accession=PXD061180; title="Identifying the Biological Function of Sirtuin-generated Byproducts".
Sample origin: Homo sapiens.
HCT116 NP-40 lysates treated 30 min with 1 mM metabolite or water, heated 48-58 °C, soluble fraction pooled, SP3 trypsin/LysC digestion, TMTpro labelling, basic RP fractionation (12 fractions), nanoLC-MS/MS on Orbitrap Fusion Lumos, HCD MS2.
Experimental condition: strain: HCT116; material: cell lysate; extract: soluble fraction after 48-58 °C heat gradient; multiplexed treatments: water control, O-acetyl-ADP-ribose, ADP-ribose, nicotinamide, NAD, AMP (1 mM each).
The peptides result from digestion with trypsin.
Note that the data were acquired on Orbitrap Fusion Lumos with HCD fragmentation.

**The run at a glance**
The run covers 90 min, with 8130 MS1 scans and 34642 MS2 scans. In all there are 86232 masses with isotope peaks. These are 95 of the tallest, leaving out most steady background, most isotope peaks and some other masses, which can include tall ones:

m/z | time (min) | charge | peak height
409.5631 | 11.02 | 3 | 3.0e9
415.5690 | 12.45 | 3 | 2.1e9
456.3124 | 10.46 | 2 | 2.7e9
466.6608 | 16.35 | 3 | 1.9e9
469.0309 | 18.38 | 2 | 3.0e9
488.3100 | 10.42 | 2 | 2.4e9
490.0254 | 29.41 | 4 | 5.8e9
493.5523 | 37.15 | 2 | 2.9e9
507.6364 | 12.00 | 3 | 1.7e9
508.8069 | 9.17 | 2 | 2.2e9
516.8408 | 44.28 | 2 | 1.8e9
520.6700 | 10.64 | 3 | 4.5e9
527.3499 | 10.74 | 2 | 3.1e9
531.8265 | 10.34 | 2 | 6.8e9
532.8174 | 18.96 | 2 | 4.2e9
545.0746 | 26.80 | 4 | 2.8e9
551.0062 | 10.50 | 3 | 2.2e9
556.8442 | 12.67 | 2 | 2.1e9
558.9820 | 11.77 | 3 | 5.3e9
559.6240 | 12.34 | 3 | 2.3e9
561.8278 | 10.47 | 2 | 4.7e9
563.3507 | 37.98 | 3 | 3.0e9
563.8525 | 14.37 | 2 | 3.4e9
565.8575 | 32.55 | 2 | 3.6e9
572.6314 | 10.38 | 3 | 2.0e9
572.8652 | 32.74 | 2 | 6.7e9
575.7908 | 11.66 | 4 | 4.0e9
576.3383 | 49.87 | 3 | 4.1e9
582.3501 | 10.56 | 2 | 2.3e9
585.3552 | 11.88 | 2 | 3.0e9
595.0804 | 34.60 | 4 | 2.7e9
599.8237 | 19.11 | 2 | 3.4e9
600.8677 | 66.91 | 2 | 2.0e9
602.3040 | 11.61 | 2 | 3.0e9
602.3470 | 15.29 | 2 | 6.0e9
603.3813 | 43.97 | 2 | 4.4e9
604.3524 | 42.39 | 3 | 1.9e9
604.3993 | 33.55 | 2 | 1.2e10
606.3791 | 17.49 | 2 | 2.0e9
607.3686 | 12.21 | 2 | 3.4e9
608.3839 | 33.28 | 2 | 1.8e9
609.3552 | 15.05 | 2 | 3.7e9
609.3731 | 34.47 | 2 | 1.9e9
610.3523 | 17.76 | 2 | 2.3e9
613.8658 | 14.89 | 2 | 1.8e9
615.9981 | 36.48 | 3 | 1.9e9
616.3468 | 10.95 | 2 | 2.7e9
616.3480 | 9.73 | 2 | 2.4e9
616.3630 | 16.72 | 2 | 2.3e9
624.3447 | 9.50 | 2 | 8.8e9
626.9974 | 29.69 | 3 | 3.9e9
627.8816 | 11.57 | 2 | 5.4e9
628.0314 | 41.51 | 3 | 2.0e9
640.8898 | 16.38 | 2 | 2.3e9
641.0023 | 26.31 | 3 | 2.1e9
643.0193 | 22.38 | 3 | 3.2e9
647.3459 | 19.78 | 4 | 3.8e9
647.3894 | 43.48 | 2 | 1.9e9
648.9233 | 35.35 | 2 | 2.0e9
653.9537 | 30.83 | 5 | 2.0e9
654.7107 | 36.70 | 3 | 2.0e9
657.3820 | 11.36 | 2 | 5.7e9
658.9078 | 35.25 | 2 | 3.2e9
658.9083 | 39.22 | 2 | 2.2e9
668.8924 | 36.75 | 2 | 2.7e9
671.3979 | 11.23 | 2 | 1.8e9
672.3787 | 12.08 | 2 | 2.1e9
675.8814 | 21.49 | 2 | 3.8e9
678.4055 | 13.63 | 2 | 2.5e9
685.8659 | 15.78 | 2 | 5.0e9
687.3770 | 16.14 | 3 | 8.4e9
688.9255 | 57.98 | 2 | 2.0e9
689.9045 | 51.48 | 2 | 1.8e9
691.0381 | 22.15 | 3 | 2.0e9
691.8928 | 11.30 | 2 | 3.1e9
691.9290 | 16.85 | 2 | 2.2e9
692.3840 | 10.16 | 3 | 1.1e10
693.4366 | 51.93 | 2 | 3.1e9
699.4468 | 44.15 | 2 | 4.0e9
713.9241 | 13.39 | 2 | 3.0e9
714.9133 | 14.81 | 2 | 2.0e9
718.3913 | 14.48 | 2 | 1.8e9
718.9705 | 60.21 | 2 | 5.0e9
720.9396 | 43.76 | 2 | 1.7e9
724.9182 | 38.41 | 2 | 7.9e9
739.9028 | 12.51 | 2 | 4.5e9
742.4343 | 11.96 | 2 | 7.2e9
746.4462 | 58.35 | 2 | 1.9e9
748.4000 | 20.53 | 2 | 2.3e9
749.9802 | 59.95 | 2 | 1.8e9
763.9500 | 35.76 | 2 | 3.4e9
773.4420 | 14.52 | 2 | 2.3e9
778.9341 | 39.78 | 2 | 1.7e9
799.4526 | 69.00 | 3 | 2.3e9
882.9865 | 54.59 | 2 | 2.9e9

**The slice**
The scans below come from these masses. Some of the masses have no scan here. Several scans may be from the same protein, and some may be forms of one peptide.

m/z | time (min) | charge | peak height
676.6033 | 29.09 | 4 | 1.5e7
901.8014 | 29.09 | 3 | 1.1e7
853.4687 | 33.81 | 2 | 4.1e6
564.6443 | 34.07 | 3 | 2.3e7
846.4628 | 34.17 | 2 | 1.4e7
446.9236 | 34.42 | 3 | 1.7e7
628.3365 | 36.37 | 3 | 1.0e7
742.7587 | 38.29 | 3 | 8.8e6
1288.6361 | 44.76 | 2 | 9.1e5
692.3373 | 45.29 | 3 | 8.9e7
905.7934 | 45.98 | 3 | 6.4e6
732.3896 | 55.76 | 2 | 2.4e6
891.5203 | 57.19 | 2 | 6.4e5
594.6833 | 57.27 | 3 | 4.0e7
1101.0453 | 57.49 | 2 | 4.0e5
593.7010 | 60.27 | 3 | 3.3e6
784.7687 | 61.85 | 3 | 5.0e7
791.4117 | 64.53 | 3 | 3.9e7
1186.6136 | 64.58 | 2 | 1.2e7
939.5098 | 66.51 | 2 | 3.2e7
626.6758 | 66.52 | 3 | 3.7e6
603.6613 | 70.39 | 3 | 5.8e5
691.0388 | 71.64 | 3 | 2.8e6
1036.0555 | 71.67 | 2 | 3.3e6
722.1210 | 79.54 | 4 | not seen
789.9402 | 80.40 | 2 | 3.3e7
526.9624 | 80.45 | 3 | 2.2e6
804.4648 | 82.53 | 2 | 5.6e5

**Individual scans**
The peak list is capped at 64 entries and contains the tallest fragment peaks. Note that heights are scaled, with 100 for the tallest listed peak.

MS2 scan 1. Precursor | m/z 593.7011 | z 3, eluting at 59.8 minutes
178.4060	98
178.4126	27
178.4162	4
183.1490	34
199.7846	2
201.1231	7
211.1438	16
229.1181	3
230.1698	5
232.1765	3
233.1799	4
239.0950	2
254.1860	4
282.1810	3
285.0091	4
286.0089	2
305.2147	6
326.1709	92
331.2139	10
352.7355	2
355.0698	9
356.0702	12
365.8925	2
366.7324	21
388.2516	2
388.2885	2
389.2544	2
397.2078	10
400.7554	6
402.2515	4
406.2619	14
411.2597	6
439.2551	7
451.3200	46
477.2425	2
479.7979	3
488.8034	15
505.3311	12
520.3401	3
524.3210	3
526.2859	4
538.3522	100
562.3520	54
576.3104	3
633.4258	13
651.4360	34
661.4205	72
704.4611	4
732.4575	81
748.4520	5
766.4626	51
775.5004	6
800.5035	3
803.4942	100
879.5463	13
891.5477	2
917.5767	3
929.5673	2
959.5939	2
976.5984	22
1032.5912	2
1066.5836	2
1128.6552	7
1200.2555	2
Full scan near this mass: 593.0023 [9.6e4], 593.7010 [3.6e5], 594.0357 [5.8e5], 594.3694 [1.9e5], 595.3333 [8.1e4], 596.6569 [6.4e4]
Best hit: (tmtpro)-TVGVAAPLDLSK(tmtpro)
Probability: 0.99
Protein: Filamin-B (FLNB, O75369)
Assignments: 183.1490 = int. PL-CO, 201.1231 = int. LS, 211.1438 = int. PL, 229.1181 = int. LD, 282.1810 = int. APL, 305.2147 = cleaved tag, 326.1709 = int. PLD, 397.2078 = int. APLD, 406.2619 = b1, 439.2551 = int. PLDL, 451.3200 = y1, 479.7979 = y6-H2O^2, 488.8034 = y6^2, 505.3311 = b2, 520.3401 = y2-H2O, 524.3210 = y7^2, 526.2859 = int. PLDLS, 538.3522 = y2, 562.3520 = b3, 633.4258 = y3-H2O, 651.4360 = y3, 661.4205 = b4, 704.4611 = a5, 732.4575 = b5, 748.4520 = y4-H2O, 766.4626 = y4, 775.5004 = a6, 803.4942 = b6, 879.5463 = y5, 976.5984 = y6, 1128.6552 = b9

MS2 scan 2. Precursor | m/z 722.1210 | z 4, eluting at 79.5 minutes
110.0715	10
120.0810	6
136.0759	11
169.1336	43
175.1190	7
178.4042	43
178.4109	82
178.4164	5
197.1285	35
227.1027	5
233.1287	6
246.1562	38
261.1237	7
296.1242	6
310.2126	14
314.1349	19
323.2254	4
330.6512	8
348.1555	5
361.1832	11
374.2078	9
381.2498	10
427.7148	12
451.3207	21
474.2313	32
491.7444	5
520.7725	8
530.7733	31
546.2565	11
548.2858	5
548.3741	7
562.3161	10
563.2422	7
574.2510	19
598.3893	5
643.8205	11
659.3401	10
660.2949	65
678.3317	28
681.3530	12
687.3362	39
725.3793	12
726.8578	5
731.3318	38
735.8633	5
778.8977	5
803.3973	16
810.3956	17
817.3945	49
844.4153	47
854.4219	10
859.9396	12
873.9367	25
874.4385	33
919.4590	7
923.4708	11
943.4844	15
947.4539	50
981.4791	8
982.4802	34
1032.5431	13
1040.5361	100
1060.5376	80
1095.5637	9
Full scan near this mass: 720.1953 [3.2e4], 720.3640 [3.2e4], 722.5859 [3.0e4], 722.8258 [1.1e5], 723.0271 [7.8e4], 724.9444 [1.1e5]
Best hit: (tmtpro)-FNDEHIPESPYLVPVIAPSDDAR
Probability: 0.99
Protein: Filamin-B (FLNB, O75369)
Assignments: 110.0715 = imm. H, 120.0810 = imm. F, 136.0759 = imm. Y, 169.1336 = int. VP-CO, 175.1190 = y1, 197.1285 = int. VP, 227.1027 = int. PE, 233.1287 = int. PY-CO, 246.1562 = y2, 261.1237 = int. PY, 296.1242 = int. PES-H2O, 310.2126 = int. LVP, 314.1349 = int. PES, 330.6512 = y6^2, 348.1555 = int. SPY, 361.1832 = y3, 374.2078 = int. PYL, 381.2498 = int. PVIA, 474.2313 = b5^2, 520.7725 = y10^2, 530.7733 = b6^2, 563.2422 = y5, 574.2510 = int. PESPY, 643.8205 = b8^2, 660.2949 = y6, 678.3317 = b9-H2O^2, 681.3530 = b3, 687.3362 = b9^2, 726.8578 = b10-H2O^2, 731.3318 = y7, 735.8633 = b10^2, 810.3956 = b4, 817.3945 = b11^2, 844.4153 = y8, 873.9367 = b12^2, 874.4385 = b12^2 isotope, 919.4590 = a5, 923.4708 = b13^2, 943.4844 = y9, 947.4539 = b5, 1032.5431 = a6, 1040.5361 = y10, 1060.5376 = b6

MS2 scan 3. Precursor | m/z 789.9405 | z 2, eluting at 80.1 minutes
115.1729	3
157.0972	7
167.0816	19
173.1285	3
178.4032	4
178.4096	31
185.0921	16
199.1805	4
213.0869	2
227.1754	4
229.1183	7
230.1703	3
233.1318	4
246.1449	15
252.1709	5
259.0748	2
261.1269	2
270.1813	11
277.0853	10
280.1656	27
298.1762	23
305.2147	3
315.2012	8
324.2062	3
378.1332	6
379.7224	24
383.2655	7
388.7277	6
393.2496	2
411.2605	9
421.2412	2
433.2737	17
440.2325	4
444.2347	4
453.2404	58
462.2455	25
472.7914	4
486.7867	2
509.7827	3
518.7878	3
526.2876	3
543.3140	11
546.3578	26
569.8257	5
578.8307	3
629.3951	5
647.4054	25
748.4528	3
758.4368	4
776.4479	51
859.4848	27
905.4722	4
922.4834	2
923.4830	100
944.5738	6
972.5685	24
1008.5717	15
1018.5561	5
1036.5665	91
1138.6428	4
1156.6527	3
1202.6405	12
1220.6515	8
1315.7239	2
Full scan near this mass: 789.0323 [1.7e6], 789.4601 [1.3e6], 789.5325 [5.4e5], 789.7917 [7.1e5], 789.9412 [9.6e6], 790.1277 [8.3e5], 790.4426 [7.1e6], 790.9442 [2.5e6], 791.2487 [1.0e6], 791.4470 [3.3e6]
Best hit: (tmtpro)-QLTEM(ox)LPSILN
Probability: 0.99
Protein: Transcription factor BTF3 (BTF3, P20290)
Assignments: 157.0972 = int. PS-CO, 167.0816 = int. PS-H2O, 185.0921 = int. PS, 199.1805 = int. IL-CO, 227.1754 = int. IL, 229.1183 = y2-NH3, 233.1318 = int. M(ox)L-CO, 246.1449 = y2, 259.0748 = int. EM(ox)-H2O, 261.1269 = int. M(ox)L, 277.0853 = int. EM(ox), 280.1656 = int. LPS-H2O, 298.1762 = int. LPS, 305.2147 = cleaved tag, 378.1332 = int. TEM(ox), 411.2605 = int. LPSI, 433.2737 = b1, 526.2876 = y5-NH3, 543.3140 = y5, 546.3578 = b2, 629.3951 = b3-H2O, 647.4054 = b3, 748.4528 = a4, 758.4368 = b4-H2O, 776.4479 = b4, 859.4848 = b5-CH4SO, 905.4722 = b5-H2O, 923.4830 = b5, 972.5685 = b6-CH4SO, 1008.5717 = a6, 1018.5561 = b6-H2O, 1036.5665 = b6, 1156.6527 = b8-CH4SO, 1202.6405 = b8-H2O, 1220.6515 = b8, 1315.7239 = b9-H2O

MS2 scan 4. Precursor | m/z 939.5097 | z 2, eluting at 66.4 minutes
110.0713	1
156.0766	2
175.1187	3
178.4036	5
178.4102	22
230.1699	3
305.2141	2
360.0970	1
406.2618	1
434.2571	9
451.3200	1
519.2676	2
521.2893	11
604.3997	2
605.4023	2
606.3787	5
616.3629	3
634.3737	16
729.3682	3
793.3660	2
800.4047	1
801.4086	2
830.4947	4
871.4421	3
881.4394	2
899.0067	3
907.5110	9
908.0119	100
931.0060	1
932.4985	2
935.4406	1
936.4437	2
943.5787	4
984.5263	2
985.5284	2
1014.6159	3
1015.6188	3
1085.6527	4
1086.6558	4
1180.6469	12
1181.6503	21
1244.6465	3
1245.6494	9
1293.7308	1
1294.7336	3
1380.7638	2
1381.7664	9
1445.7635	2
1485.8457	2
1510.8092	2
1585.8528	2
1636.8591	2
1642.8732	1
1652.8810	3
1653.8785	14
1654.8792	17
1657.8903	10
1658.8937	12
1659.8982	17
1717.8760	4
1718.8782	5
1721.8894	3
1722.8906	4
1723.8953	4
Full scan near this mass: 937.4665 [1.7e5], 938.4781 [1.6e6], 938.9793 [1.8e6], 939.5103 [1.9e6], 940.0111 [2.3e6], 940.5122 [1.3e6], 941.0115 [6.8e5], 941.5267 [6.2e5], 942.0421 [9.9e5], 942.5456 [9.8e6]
Best hit: (tmtpro)-ESLPVIAAPSM(ox)WTR
Probability: 0.90
Could also be: (tmtpro)-ESLPVIAAPSMW(ox)TR, 0.05
Protein: Golgi resident protein GCP60 (ACBD3, Q9H3P7)
Assignments under the best match: 175.1187 = y1, 305.2141 = cleaved tag, 406.2618 = a1, 434.2571 = b1, 521.2893 = b2, 606.3787 = a3, 616.3629 = b3-H2O, 634.3737 = b3, 729.3682 = y6-CH4SO, 793.3660 = y6, 800.4047 = y7-CH4SO, 830.4947 = b5, 871.4421 = y8-CH4SO, 907.5110 = precursor-CH4SO^2, 935.4406 = y8, 936.4437 = y8 isotope, 943.5787 = b6, 984.5263 = y9-CH4SO, 1014.6159 = b7, 1015.6188 = b7 isotope, 1085.6527 = b8, 1086.6558 = b8 isotope, 1180.6469 = y11-CH4SO, 1244.6465 = y11, 1293.7308 = y12-CH4SO, 1380.7638 = y13-CH4SO

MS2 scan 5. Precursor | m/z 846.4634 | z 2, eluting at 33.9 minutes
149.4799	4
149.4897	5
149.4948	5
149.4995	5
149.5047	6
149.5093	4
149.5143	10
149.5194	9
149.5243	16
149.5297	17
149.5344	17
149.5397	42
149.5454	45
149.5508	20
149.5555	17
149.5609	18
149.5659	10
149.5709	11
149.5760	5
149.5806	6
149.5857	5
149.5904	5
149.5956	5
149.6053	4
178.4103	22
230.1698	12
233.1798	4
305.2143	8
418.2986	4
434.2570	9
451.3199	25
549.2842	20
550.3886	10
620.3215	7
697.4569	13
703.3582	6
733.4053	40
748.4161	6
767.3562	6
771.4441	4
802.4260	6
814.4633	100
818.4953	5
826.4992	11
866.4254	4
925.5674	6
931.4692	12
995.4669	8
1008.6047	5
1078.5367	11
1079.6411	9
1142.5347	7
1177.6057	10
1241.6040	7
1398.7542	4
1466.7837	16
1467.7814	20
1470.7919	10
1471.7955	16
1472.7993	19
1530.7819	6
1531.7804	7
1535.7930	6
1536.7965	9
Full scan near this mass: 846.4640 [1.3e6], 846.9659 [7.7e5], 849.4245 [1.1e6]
Best hit: (tmtpro)-EDAM(ox)VEFVK(tmtpro)
Probability: 0.99
Protein: Golgi resident protein GCP60 (ACBD3, Q9H3P7)
Assignments: 305.2143 = cleaved tag, 434.2570 = b1, 451.3199 = y1, 549.2842 = b2, 550.3886 = y2, 620.3215 = b3, 697.4569 = y3, 703.3582 = b4-CH4SO, 767.3562 = b4, 802.4260 = b5-CH4SO, 814.4633 = precursor-CH4SO^2, 826.4992 = y4, 866.4254 = b5, 925.5674 = y5, 931.4692 = b6-CH4SO, 995.4669 = b6, 1008.6047 = y6-CH4SO, 1078.5367 = b7-CH4SO, 1079.6411 = y7-CH4SO, 1142.5347 = b7, 1177.6057 = b8-CH4SO, 1241.6040 = b8

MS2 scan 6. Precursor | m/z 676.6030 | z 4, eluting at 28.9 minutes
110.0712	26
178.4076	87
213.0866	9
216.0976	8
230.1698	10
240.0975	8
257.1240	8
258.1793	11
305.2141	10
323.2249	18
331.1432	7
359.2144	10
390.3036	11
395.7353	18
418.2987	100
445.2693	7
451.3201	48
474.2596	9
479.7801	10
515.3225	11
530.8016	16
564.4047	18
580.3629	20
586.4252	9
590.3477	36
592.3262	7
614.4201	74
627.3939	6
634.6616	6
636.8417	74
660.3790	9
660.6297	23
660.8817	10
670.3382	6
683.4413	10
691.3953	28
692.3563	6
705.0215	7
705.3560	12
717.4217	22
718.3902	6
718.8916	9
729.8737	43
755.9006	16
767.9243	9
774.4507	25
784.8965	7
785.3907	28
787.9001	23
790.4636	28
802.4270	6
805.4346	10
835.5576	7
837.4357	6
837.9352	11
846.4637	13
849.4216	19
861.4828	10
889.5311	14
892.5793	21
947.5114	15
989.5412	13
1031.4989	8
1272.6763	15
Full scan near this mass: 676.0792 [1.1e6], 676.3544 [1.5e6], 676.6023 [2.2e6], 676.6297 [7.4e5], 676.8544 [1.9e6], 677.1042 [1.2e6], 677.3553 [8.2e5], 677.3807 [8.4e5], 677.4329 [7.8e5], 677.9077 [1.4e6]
Best hit: (tmtpro)-LPVC(cam)SQQQGEPDLTEHEK(tmtpro)
Probability: 0.99
Protein: Coiled-coil domain-containing protein 97 (CCDC97, Q96F63)
Assignments: 110.0712 = imm. H, 213.0866 = int. PD, 216.0976 = int. SQ, 257.1240 = int. QQ, 305.2141 = cleaved tag, 359.2144 = y3^2, 390.3036 = a1, 418.2987 = b1, 451.3201 = y1, 474.2596 = y5^2, 530.8016 = y6^2, 580.3629 = y2, 586.4252 = a3, 614.4201 = b3, 636.8417 = y8^2, 692.3563 = y9-H2O^2, 717.4217 = y3, 729.8737 = y10^2, 774.4507 = b4, 784.8965 = y11-H2O^2, 785.3907 = y11-NH3^2, 846.4637 = y4, 849.4216 = y12-NH3^2, 861.4828 = b5, 947.5114 = y5, 989.5412 = b6, 1272.6763 = y8

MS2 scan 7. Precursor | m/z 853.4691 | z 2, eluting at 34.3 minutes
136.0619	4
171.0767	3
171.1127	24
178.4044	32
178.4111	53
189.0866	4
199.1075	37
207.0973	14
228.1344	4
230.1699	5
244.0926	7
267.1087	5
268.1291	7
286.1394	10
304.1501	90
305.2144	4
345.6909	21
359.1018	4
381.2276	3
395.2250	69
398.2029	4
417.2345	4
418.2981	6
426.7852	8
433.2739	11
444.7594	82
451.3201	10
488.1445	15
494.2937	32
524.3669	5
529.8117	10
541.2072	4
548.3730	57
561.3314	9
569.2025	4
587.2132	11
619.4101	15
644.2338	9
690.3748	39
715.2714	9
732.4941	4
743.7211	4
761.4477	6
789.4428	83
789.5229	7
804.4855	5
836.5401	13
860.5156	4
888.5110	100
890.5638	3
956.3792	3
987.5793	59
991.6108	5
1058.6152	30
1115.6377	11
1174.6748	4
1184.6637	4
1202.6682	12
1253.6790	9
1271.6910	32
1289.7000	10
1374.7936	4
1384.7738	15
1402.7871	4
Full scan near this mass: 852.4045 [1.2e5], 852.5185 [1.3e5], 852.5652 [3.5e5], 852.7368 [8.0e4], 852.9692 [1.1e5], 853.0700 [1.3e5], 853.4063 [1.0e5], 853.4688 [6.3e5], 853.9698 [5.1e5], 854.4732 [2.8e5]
Best hit: (tmtpro)-QQEVVVAGSSLPTS
Probability: 0.99
Protein: Golgi resident protein GCP60 (ACBD3, Q9H3P7)
Assignments: 171.1127 = int. VA, 189.0866 = y2-H2O, 199.1075 = int. PT, 207.0973 = y2, 228.1344 = int. VAG, 286.1394 = y3-H2O, 304.1501 = y3, 305.2144 = cleaved tag, 417.2345 = y4, 433.2739 = b1, 561.3314 = b2, 690.3748 = b3, 761.4477 = a4, 789.4428 = b4, 860.5156 = a5, 888.5110 = b5, 987.5793 = b6, 1058.6152 = b7, 1115.6377 = b8, 1174.6748 = a9, 1184.6637 = b9-H2O, 1202.6682 = b9, 1271.6910 = b10-H2O, 1289.7000 = b10, 1374.7936 = a11, 1384.7738 = b11-H2O, 1402.7871 = b11

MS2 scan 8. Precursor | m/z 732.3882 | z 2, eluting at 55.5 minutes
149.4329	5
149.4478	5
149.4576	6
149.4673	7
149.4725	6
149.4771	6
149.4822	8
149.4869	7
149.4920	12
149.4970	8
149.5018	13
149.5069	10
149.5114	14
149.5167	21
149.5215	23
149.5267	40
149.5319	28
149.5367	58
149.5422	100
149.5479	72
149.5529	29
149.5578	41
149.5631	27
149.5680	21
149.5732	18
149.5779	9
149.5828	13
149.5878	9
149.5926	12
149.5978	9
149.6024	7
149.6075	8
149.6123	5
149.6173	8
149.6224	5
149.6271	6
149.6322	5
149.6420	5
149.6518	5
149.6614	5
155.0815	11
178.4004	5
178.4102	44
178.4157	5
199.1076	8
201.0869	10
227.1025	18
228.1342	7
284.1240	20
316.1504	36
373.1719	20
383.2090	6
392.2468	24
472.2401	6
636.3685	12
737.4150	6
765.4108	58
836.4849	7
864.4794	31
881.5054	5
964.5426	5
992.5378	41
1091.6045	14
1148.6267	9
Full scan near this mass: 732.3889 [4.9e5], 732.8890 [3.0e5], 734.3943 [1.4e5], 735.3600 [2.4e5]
Best hit: (tmtpro)-SPFEVQVGPEA
Probability: 0.99
Protein: Filamin-B (FLNB, O75369)
Assignments: 201.0869 = y2-H2O, 284.1240 = int. GPE, 316.1504 = y3, 373.1719 = y4, 392.2468 = b1, 472.2401 = y5, 636.3685 = b3, 737.4150 = a4, 765.4108 = b4, 836.4849 = a5, 864.4794 = b5, 964.5426 = a6, 992.5378 = b6, 1091.6045 = b7, 1148.6267 = b8

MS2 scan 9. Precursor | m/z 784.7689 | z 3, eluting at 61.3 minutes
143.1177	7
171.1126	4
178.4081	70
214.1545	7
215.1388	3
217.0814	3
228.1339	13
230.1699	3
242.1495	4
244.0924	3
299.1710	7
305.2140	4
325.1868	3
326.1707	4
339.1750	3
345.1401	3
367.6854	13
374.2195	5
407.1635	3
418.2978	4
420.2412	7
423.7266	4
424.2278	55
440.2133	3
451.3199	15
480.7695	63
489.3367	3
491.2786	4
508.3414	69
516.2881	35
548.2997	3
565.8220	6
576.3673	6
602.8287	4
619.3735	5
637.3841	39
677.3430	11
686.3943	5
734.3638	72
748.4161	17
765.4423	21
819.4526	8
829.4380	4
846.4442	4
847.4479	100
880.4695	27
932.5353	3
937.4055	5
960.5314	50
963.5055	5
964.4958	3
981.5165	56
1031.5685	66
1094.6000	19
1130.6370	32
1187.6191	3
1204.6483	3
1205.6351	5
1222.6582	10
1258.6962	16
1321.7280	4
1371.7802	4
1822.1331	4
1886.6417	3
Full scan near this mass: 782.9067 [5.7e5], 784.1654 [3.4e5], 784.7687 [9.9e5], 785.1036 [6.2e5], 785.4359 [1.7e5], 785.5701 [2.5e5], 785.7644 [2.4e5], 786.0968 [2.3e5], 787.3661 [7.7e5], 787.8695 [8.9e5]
Best hit: (tmtpro)-DAGEGLLAVQITDQEGK(tmtpro)
Probability: 0.99
Protein: Filamin-B (FLNB, O75369)
Assignments: 143.1177 = int. GL-CO, 171.1126 = int. GL, 214.1545 = int. QI-CO, 215.1388 = int. IT, 217.0814 = int. TD, 228.1339 = int. VQ, 242.1495 = int. QI, 244.0924 = int. DQ, 299.1710 = int. AVQ, 305.2140 = cleaved tag, 345.1401 = int. TDQ, 374.2195 = y4-H2O^2, 420.2412 = b1, 451.3199 = y1, 491.2786 = b2, 508.3414 = y2, 548.2997 = b3, 602.8287 = y8-H2O^2, 619.3735 = y3-H2O, 637.3841 = y3, 677.3430 = b4, 734.3638 = b5, 748.4161 = y4-NH3, 765.4423 = y4, 819.4526 = a6, 829.4380 = b6-H2O, 847.4479 = b6, 880.4695 = y5, 932.5353 = a7, 960.5314 = b7, 963.5055 = y6-H2O, 964.4958 = y6-NH3, 981.5165 = y6, 1031.5685 = b8, 1094.6000 = y7, 1130.6370 = b9, 1204.6483 = y8-H2O, 1205.6351 = y8-NH3, 1222.6582 = y8, 1258.6962 = b10, 1321.7280 = y9, 1371.7802 = b11

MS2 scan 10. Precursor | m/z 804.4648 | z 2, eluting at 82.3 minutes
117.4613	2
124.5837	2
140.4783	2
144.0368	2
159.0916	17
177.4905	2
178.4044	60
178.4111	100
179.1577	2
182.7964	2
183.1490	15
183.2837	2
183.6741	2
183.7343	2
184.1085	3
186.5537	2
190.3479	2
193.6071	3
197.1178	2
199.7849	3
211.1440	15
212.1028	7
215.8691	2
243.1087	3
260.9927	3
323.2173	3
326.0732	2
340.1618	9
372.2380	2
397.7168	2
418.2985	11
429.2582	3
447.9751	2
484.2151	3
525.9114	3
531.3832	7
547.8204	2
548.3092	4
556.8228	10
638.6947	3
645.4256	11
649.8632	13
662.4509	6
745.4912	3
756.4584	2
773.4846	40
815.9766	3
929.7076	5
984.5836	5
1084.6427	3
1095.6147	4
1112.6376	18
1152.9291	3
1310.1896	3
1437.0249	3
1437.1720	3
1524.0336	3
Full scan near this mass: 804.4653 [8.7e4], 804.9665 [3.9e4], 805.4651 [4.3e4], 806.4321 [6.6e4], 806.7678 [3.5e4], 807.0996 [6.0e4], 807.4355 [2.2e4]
Best hit: none found

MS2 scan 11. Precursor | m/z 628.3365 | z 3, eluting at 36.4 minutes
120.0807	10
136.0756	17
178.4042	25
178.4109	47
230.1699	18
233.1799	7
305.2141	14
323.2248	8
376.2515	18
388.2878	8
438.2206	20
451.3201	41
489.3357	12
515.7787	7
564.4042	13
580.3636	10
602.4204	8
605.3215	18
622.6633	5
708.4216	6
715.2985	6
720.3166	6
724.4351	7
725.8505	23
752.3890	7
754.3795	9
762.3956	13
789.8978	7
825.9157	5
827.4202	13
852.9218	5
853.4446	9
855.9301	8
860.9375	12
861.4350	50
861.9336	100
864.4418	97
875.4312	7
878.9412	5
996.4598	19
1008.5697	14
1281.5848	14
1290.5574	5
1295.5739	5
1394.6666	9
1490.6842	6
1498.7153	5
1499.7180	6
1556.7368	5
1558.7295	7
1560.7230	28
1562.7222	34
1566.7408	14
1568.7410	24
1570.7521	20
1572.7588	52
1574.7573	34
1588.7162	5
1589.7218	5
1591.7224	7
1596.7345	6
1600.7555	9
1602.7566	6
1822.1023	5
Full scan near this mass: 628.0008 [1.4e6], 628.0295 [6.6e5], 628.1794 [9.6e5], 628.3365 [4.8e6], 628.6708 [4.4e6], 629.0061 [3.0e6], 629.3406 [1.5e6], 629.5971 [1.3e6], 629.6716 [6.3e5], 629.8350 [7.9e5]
Best hit: not identified

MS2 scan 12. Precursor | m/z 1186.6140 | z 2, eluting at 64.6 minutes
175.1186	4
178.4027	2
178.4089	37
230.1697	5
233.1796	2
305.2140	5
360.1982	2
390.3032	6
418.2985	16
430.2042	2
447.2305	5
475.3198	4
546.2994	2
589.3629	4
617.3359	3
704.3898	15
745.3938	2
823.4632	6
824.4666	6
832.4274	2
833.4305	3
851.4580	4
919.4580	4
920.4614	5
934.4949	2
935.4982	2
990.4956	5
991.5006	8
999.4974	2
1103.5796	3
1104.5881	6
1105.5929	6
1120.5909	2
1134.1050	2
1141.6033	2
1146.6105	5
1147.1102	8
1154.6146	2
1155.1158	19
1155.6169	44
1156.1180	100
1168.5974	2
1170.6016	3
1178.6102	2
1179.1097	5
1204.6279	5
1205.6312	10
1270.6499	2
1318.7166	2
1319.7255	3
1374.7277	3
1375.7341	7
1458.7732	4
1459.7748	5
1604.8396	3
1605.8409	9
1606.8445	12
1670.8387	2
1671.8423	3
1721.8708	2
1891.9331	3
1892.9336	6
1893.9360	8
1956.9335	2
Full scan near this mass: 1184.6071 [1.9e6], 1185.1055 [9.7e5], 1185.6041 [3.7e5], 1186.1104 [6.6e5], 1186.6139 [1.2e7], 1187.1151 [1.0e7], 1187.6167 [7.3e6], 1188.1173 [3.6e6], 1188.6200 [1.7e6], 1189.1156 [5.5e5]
Best hit: (tmtpro)-LGNDFM(ox)GITLASSQAVSNAR
Probability: 0.99
Protein: Glyoxalase domain-containing protein 4 (GLOD4, Q9HC38)
Assignments: 175.1186 = y1, 305.2140 = cleaved tag, 360.1982 = y3, 390.3032 = a1, 418.2985 = b1, 430.2042 = y4-NH3, 447.2305 = y4, 475.3198 = b2, 546.2994 = y5, 589.3629 = b3, 617.3359 = y6, 704.3898 = b4, 745.3938 = y7, 823.4632 = a5, 832.4274 = y8, 851.4580 = b5, 919.4580 = y9, 920.4614 = y9 isotope, 934.4949 = b6-CH4SO, 990.4956 = y10, 1103.5796 = y11, 1154.6146 = precursor-CH4SO^2, 1168.5974 = b8, 1204.6279 = y12, 1374.7277 = y14, 1604.8396 = y16-CH4SO

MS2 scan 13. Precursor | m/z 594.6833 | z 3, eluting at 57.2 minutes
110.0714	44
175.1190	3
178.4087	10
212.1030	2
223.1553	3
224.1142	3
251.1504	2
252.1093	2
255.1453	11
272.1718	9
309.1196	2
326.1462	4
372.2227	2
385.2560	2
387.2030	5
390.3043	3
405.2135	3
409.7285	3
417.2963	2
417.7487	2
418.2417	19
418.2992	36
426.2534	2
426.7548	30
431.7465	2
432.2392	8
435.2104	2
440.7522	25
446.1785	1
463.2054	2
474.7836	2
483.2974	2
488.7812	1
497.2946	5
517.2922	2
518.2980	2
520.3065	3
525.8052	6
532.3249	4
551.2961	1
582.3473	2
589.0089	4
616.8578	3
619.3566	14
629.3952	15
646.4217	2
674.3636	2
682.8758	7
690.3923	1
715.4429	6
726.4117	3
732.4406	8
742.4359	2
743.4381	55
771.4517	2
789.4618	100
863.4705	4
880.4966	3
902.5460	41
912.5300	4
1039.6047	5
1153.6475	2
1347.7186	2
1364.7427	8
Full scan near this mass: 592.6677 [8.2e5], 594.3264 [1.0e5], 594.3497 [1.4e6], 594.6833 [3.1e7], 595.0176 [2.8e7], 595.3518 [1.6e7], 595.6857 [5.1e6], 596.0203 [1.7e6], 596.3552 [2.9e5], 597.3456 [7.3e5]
Best hit: (tmtpro)-LPNNHIGISFIPR
Probability: 0.99
Protein: Filamin-B (FLNB, O75369)
Assignments: 110.0714 = imm. H, 175.1190 = y1, 212.1030 = int. PN, 223.1553 = int. HI-CO, 224.1142 = int. NH-CO, 251.1504 = int. HI, 252.1093 = int. NH, 255.1453 = y2-NH3, 272.1718 = y2, 326.1462 = int. PNN, 385.2560 = y3, 390.3043 = a1, 405.2135 = int. GISF, 418.2992 = b1, 431.7465 = b5-H2O^2, 432.2392 = b5-NH3^2, 440.7522 = b5^2, 463.2054 = int. PNNH, 488.7812 = b6-NH3^2, 497.2946 = b6^2, 517.2922 = b7-NH3^2, 520.3065 = y9^2, 525.8052 = b7^2, 532.3249 = y4, 582.3473 = b8^2, 589.0089 = precursor-NH3^3, 616.8578 = b9-H2O^2, 619.3566 = y5, 629.3952 = b3, 674.3636 = y12-NH3^2, 682.8758 = y12^2, 690.3923 = b10-H2O^2, 715.4429 = a4, 726.4117 = b4-NH3, 732.4406 = y6, 743.4381 = b4, 771.4517 = y7-H2O, 789.4618 = y7, 863.4705 = b5-NH3, 880.4966 = b5, 902.5460 = y8, 1039.6047 = y9, 1153.6475 = y10, 1347.7186 = y12-NH3, 1364.7427 = y12

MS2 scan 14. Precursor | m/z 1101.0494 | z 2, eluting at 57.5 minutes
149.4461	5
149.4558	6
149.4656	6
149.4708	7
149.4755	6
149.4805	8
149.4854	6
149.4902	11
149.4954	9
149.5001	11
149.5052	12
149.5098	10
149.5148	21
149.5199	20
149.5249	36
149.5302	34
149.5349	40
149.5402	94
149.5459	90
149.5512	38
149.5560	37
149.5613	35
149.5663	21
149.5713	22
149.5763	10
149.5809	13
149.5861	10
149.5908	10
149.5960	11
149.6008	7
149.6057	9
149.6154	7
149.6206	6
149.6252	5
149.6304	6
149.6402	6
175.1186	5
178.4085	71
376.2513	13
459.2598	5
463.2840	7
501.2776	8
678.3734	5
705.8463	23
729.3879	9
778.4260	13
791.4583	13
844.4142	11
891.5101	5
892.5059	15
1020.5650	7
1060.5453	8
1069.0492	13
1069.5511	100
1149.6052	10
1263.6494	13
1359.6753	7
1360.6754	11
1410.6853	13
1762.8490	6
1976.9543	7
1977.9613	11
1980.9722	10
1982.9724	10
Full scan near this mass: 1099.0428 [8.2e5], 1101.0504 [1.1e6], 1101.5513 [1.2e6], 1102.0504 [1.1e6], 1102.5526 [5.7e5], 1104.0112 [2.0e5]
Best hit: (tmtpro)-ASLSDLSSLDDVEGM(ox)SVR
Probability: 0.90
Protein: E3 ubiquitin-protein ligase RNF34 (RNF34, Q969K3)
Assignments: 175.1186 = y1, 376.2513 = b1, 463.2840 = b2, 501.2776 = y5-CH4SO, 729.3879 = y7-CH4SO, 778.4260 = b5, 844.4142 = y8-CH4SO, 891.5101 = b6, 1069.0492 = precursor-CH4SO^2, 1359.6753 = y13-CH4SO

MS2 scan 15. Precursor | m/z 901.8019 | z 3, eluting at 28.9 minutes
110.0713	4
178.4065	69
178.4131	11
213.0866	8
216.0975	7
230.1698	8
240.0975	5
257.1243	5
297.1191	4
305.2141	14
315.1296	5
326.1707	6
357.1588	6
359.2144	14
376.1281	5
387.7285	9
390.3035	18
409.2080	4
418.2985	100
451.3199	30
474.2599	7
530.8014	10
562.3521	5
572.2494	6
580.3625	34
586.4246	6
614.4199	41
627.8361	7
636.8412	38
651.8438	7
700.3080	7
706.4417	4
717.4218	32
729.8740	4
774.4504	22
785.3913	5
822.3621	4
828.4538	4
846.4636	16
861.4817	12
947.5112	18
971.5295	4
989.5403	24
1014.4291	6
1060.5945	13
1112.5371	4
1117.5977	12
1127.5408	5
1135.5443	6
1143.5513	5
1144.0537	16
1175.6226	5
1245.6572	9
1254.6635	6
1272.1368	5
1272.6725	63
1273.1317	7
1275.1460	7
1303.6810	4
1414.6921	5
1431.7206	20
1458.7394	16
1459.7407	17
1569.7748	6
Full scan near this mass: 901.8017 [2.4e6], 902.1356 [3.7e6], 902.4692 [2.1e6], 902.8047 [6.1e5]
Same neutral mass as scan 6, at another charge and at about the same time. The peaks in common include that scan's y3^2, y4, y5, y5^2, y6^2, y8, y8^2 and y10^2.
Best hit: (tmtpro)-LPVC(cam)SQQQGEPDLTEHEK(tmtpro)
Probability: 0.99
Protein: Coiled-coil domain-containing protein 97 (CCDC97, Q96F63)
Assignments: 110.0713 = imm. H, 213.0866 = int. PD, 216.0975 = int. SQ, 257.1243 = int. QQ, 297.1191 = int. QGE-H2O, 305.2141 = cleaved tag, 315.1296 = int. QGE, 326.1707 = int. PDL, 357.1588 = int. PVC(cam), 359.2144 = y3^2, 376.1281 = int. C(cam)SQ, 390.3035 = a1, 418.2985 = b1, 451.3199 = y1, 474.2599 = y5^2, 530.8014 = y6^2, 562.3521 = y2-H2O, 572.2494 = int. PVC(cam)SQ, 580.3625 = y2, 586.4246 = a3, 614.4199 = b3, 627.8361 = y8-H2O^2, 636.8412 = y8^2, 700.3080 = int. PVC(cam)SQQ, 717.4218 = y3, 729.8740 = y10^2, 774.4504 = b4, 785.3913 = y11-NH3^2, 828.4538 = y4-H2O, 846.4636 = y4, 861.4817 = b5, 947.5112 = y5, 971.5295 = b6-H2O, 989.5403 = b6, 1060.5945 = y6, 1117.5977 = b7, 1143.5513 = y17^2, 1175.6226 = y7, 1245.6572 = b8, 1254.6635 = y8-H2O, 1272.6725 = y8, 1414.6921 = b10-NH3, 1431.7206 = b10, 1458.7394 = y10, 1459.7407 = y10 isotope, 1569.7748 = y11-NH3

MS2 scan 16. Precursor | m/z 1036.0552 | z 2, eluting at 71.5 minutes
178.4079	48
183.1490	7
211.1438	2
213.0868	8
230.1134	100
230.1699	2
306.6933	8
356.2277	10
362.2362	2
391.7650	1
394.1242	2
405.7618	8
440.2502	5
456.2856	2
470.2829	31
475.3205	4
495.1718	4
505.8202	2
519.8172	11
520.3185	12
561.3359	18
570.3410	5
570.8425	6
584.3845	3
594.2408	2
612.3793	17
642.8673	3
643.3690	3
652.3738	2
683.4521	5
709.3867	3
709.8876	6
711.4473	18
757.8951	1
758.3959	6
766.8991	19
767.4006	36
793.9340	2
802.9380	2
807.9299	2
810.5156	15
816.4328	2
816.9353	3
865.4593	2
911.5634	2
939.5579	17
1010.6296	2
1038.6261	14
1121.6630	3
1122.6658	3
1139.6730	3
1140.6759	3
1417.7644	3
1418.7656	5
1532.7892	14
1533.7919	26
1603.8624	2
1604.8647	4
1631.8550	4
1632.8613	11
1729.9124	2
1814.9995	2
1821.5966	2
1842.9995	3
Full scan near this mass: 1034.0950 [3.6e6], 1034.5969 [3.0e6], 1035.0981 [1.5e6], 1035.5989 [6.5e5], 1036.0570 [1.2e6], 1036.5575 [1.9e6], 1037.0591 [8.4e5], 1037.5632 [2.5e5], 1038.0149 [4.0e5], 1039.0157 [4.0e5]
Best hit: (tmtpro)-GLHVVEVTYDDVPIPN
Probability: 0.99
Protein: Filamin-B (FLNB, O75369)
Assignments: 183.1490 = int. PI-CO, 211.1438 = int. PI, 213.0868 = y2-NH3, 230.1134 = y2, 362.2362 = b1, 394.1242 = int. YDD, 440.2502 = y4, 475.3205 = b2, 495.1718 = int. TYDD, 561.3359 = b8-H2O^2, 570.3410 = b8^2, 570.8425 = b8^2 isotope, 584.3845 = a3, 612.3793 = b3, 642.8673 = b9-H2O^2, 643.3690 = b9-H2O^2 isotope, 683.4521 = a4, 709.3867 = b10^2, 711.4473 = b4, 757.8951 = b11-H2O^2, 766.8991 = b11^2, 810.5156 = b5, 816.4328 = b12^2, 816.9353 = b12^2 isotope, 911.5634 = a6, 939.5579 = b6, 1010.6296 = a7, 1038.6261 = b7, 1121.6630 = b8-H2O, 1122.6658 = b8-H2O isotope, 1139.6730 = b8, 1140.6759 = b8 isotope, 1417.7644 = b10, 1532.7892 = b11, 1603.8624 = a12, 1604.8647 = a12 isotope, 1631.8550 = b12

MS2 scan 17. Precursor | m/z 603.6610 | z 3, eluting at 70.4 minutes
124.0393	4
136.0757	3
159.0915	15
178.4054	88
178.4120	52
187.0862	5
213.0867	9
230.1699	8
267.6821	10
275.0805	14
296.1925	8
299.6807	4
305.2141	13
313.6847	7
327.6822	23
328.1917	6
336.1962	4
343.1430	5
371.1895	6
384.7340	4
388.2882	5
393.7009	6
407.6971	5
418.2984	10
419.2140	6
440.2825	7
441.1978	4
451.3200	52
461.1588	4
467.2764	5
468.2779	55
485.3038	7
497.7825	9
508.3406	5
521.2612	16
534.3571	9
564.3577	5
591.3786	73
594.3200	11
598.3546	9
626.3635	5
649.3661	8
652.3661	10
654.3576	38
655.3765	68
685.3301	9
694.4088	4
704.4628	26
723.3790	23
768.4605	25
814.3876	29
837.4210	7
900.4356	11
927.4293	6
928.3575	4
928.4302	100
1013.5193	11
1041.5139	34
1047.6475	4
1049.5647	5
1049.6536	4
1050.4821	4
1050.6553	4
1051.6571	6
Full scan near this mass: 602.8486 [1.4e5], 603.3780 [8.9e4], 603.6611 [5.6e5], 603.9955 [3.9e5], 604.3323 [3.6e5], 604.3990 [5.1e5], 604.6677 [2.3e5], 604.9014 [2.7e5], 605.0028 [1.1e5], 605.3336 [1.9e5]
Best hit: (tmtpro)-YWC(cam)NLLGM(ox)K(tmtpro)
Probability: 0.99
Protein: Glyoxalase domain-containing protein 4 (GLOD4, Q9HC38)
Assignments: 136.0757 = imm. Y, 159.0915 = imm. W, 267.6821 = y2-CH4SO^2, 275.0805 = int. C(cam)N, 296.1925 = y3-CH4SO^2, 299.6807 = y2^2, 305.2141 = cleaved tag, 328.1917 = y3^2, 384.7340 = y4^2, 440.2825 = a1, 451.3200 = y1, 461.1588 = int. WC(cam)N, 468.2779 = b1, 534.3571 = y2-CH4SO, 591.3786 = y3-CH4SO, 598.3546 = y2, 626.3635 = a2, 654.3576 = b2, 655.3765 = y3, 704.4628 = y4-CH4SO, 768.4605 = y4, 814.3876 = b3, 900.4356 = a4, 928.4302 = b4, 1013.5193 = a5, 1041.5139 = b5

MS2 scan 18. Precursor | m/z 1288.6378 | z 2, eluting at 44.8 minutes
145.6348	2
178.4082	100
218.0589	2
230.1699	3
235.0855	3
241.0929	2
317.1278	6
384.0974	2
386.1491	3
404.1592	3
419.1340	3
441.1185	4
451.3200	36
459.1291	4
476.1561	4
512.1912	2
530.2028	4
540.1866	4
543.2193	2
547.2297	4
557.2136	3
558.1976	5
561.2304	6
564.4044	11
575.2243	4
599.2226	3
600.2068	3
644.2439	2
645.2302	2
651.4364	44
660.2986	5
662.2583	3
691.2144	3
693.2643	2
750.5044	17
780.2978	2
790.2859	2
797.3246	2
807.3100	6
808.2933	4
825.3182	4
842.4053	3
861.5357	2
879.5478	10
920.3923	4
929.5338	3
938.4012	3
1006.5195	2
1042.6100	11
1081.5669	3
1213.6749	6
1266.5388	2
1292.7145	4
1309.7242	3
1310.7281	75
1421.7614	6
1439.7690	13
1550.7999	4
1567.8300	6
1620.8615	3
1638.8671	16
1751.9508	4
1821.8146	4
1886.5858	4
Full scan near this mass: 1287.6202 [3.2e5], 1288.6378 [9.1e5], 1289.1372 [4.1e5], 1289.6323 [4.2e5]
Best hit: NGSC(cam)GVSYIAQEPGNYEVSIK(tmtpro)
Probability: 0.99
Protein: Filamin-B (FLNB, O75369)
Assignments: 218.0589 = int. C(cam)G, 241.0929 = b3-H2O, 317.1278 = int. C(cam)GV, 404.1592 = int. SC(cam)GV, 419.1340 = b4, 451.3200 = y1, 459.1291 = b5-NH3, 476.1561 = b5, 547.2297 = a6, 557.2136 = b6-H2O, 558.1976 = b6-NH3, 561.2304 = int. PGNYE, 564.4044 = y2, 575.2243 = b6, 644.2439 = b7-H2O, 645.2302 = b7-NH3, 651.4364 = y3, 660.2986 = int. PGNYEV, 662.2583 = b7, 750.5044 = y4, 797.3246 = a8, 807.3100 = b8-H2O, 808.2933 = b8-NH3, 825.3182 = b8, 861.5357 = y5-H2O, 879.5478 = y5, 920.3923 = b9-H2O, 938.4012 = b9, 1042.6100 = y6, 1213.6749 = y8, 1266.5388 = b12, 1292.7145 = y9-H2O, 1310.7281 = y9, 1421.7614 = y10-H2O, 1439.7690 = y10, 1550.7999 = y11-NH3, 1567.8300 = y11, 1620.8615 = y12-H2O, 1638.8671 = y12, 1751.9508 = y13

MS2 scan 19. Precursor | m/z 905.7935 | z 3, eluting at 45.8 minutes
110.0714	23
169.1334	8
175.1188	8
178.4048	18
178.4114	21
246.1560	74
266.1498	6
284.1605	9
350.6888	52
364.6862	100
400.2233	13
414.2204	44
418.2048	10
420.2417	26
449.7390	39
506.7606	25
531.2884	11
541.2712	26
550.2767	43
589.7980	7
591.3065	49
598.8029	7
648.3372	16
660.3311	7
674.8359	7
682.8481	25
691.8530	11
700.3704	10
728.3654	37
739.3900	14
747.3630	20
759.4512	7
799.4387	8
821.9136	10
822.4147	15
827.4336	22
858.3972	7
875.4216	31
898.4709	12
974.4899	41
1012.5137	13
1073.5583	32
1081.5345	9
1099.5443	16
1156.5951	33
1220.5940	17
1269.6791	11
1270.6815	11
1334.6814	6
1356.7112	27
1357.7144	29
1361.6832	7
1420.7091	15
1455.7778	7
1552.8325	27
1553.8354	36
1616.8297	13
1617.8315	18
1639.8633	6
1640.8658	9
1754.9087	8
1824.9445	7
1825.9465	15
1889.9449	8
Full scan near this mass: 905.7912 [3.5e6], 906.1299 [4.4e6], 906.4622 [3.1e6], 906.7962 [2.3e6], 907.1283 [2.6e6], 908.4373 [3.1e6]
Best hit: (tmtpro)-N(deam)GNHVANSPVSIM(ox)VVQSEIGDAR
Probability: 0.99
Protein: Filamin-B (FLNB, O75369)
Assignments: 110.0714 = imm. H, 175.1188 = y1, 246.1560 = y2, 266.1498 = y5^2, 284.1605 = int. SPV, 364.6862 = b4^2, 414.2204 = b5^2, 418.2048 = y4, 420.2417 = b1, 449.7390 = b6^2, 506.7606 = b7^2, 531.2884 = y5, 541.2712 = b8-H2O^2, 550.2767 = b8^2, 589.7980 = b9-H2O^2, 591.3065 = b3, 598.8029 = b9^2, 648.3372 = b10^2, 660.3311 = y6, 682.8481 = b11-H2O^2, 691.8530 = b11^2, 700.3704 = a4, 728.3654 = b4, 739.3900 = b12-H2O^2, 747.3630 = y7, 799.4387 = a5, 821.9136 = b13^2, 822.4147 = b13^2 isotope, 827.4336 = b5, 858.3972 = y8-NH3, 875.4216 = y8, 898.4709 = b6, 974.4899 = y9, 1012.5137 = b7, 1073.5583 = y10, 1081.5345 = b8-H2O, 1099.5443 = b8, 1156.5951 = y11-CH4SO, 1220.5940 = y11, 1269.6791 = y12-CH4SO, 1270.6815 = y12-CH4SO isotope, 1356.7112 = y13-CH4SO, 1357.7144 = y13-CH4SO isotope, 1420.7091 = y13, 1455.7778 = y14-CH4SO, 1552.8325 = y15-CH4SO, 1553.8354 = y15-CH4SO isotope, 1616.8297 = y15, 1617.8315 = y15 isotope, 1639.8633 = y16-CH4SO, 1640.8658 = y16-CH4SO isotope, 1824.9445 = y18-CH4SO, 1825.9465 = y18-CH4SO isotope

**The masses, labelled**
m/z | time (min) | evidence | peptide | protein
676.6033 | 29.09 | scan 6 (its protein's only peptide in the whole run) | (tmtpro)-LPVC(cam)SQQQGEPDLTEHEK(tmtpro) | CCDC97 (rests on one peptide)
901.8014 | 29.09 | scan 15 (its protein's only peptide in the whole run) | (tmtpro)-LPVC(cam)SQQQGEPDLTEHEK(tmtpro) | CCDC97 (rests on one peptide)
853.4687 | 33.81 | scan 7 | (tmtpro)-QQEVVVAGSSLPTS | ACBD3
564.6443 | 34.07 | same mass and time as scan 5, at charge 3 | (tmtpro)-EDAM(ox)VEFVK(tmtpro) | ACBD3
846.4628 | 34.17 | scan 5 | (tmtpro)-EDAM(ox)VEFVK(tmtpro) | ACBD3
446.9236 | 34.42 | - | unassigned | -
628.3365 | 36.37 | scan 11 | unassigned | -
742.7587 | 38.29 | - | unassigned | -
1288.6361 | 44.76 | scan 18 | NGSC(cam)GVSYIAQEPGNYEVSIK(tmtpro) | FLNB
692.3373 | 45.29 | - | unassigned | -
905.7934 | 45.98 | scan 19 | (tmtpro)-N(deam)GNHVANSPVSIM(ox)VVQSEIGDAR | FLNB
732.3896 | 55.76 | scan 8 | (tmtpro)-SPFEVQVGPEA | FLNB
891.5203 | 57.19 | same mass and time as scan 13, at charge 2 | (tmtpro)-LPNNHIGISFIPR | FLNB
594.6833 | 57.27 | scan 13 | (tmtpro)-LPNNHIGISFIPR | FLNB
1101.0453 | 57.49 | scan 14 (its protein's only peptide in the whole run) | (tmtpro)-ASLSDLSSLDDVEGM(ox)SVR | RNF34 (rests on one peptide)
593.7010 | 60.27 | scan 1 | (tmtpro)-TVGVAAPLDLSK(tmtpro) | FLNB
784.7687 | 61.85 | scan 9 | (tmtpro)-DAGEGLLAVQITDQEGK(tmtpro) | FLNB
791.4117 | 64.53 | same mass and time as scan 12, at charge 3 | (tmtpro)-LGNDFM(ox)GITLASSQAVSNAR | GLOD4
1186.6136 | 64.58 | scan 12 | (tmtpro)-LGNDFM(ox)GITLASSQAVSNAR | GLOD4
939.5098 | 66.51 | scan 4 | (tmtpro)-ESLPVIAAPSM(ox)WTR (site uncertain) | ACBD3
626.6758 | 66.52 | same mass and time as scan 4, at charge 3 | (tmtpro)-ESLPVIAAPSM(ox)WTR (site uncertain) | ACBD3
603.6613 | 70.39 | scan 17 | (tmtpro)-YWC(cam)NLLGM(ox)K(tmtpro) | GLOD4
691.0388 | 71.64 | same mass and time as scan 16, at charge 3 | (tmtpro)-GLHVVEVTYDDVPIPN | FLNB
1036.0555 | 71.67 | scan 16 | (tmtpro)-GLHVVEVTYDDVPIPN | FLNB
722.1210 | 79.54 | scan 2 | (tmtpro)-FNDEHIPESPYLVPVIAPSDDAR | FLNB
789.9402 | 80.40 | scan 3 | (tmtpro)-QLTEM(ox)LPSILN | BTF3
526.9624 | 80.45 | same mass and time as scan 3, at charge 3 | (tmtpro)-QLTEM(ox)LPSILN | BTF3
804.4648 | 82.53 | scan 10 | unassigned | -

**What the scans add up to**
- Scans 1, 2, 8, 9, 13, 16, 18 and 19: 8 peptides of Filamin-B (FLNB, O75369). These scans cover residues 537-547, 935-946, 1300-1315, 1546-1562, 1957-1969, 1981-2003 and 2245-2288 of its 2602 residues.
- Scans 4, 5 and 7: 3 peptides of Golgi resident protein GCP60 (ACBD3, Q9H3P7). These scans cover residues 155-163, 307-320 and 364-377 of its 528 residues.
- Scans 12 and 17: 2 peptides of Glyoxalase domain-containing protein 4 (GLOD4, Q9HC38). These scans cover residues 97-116 and 169-177 of its 313 residues.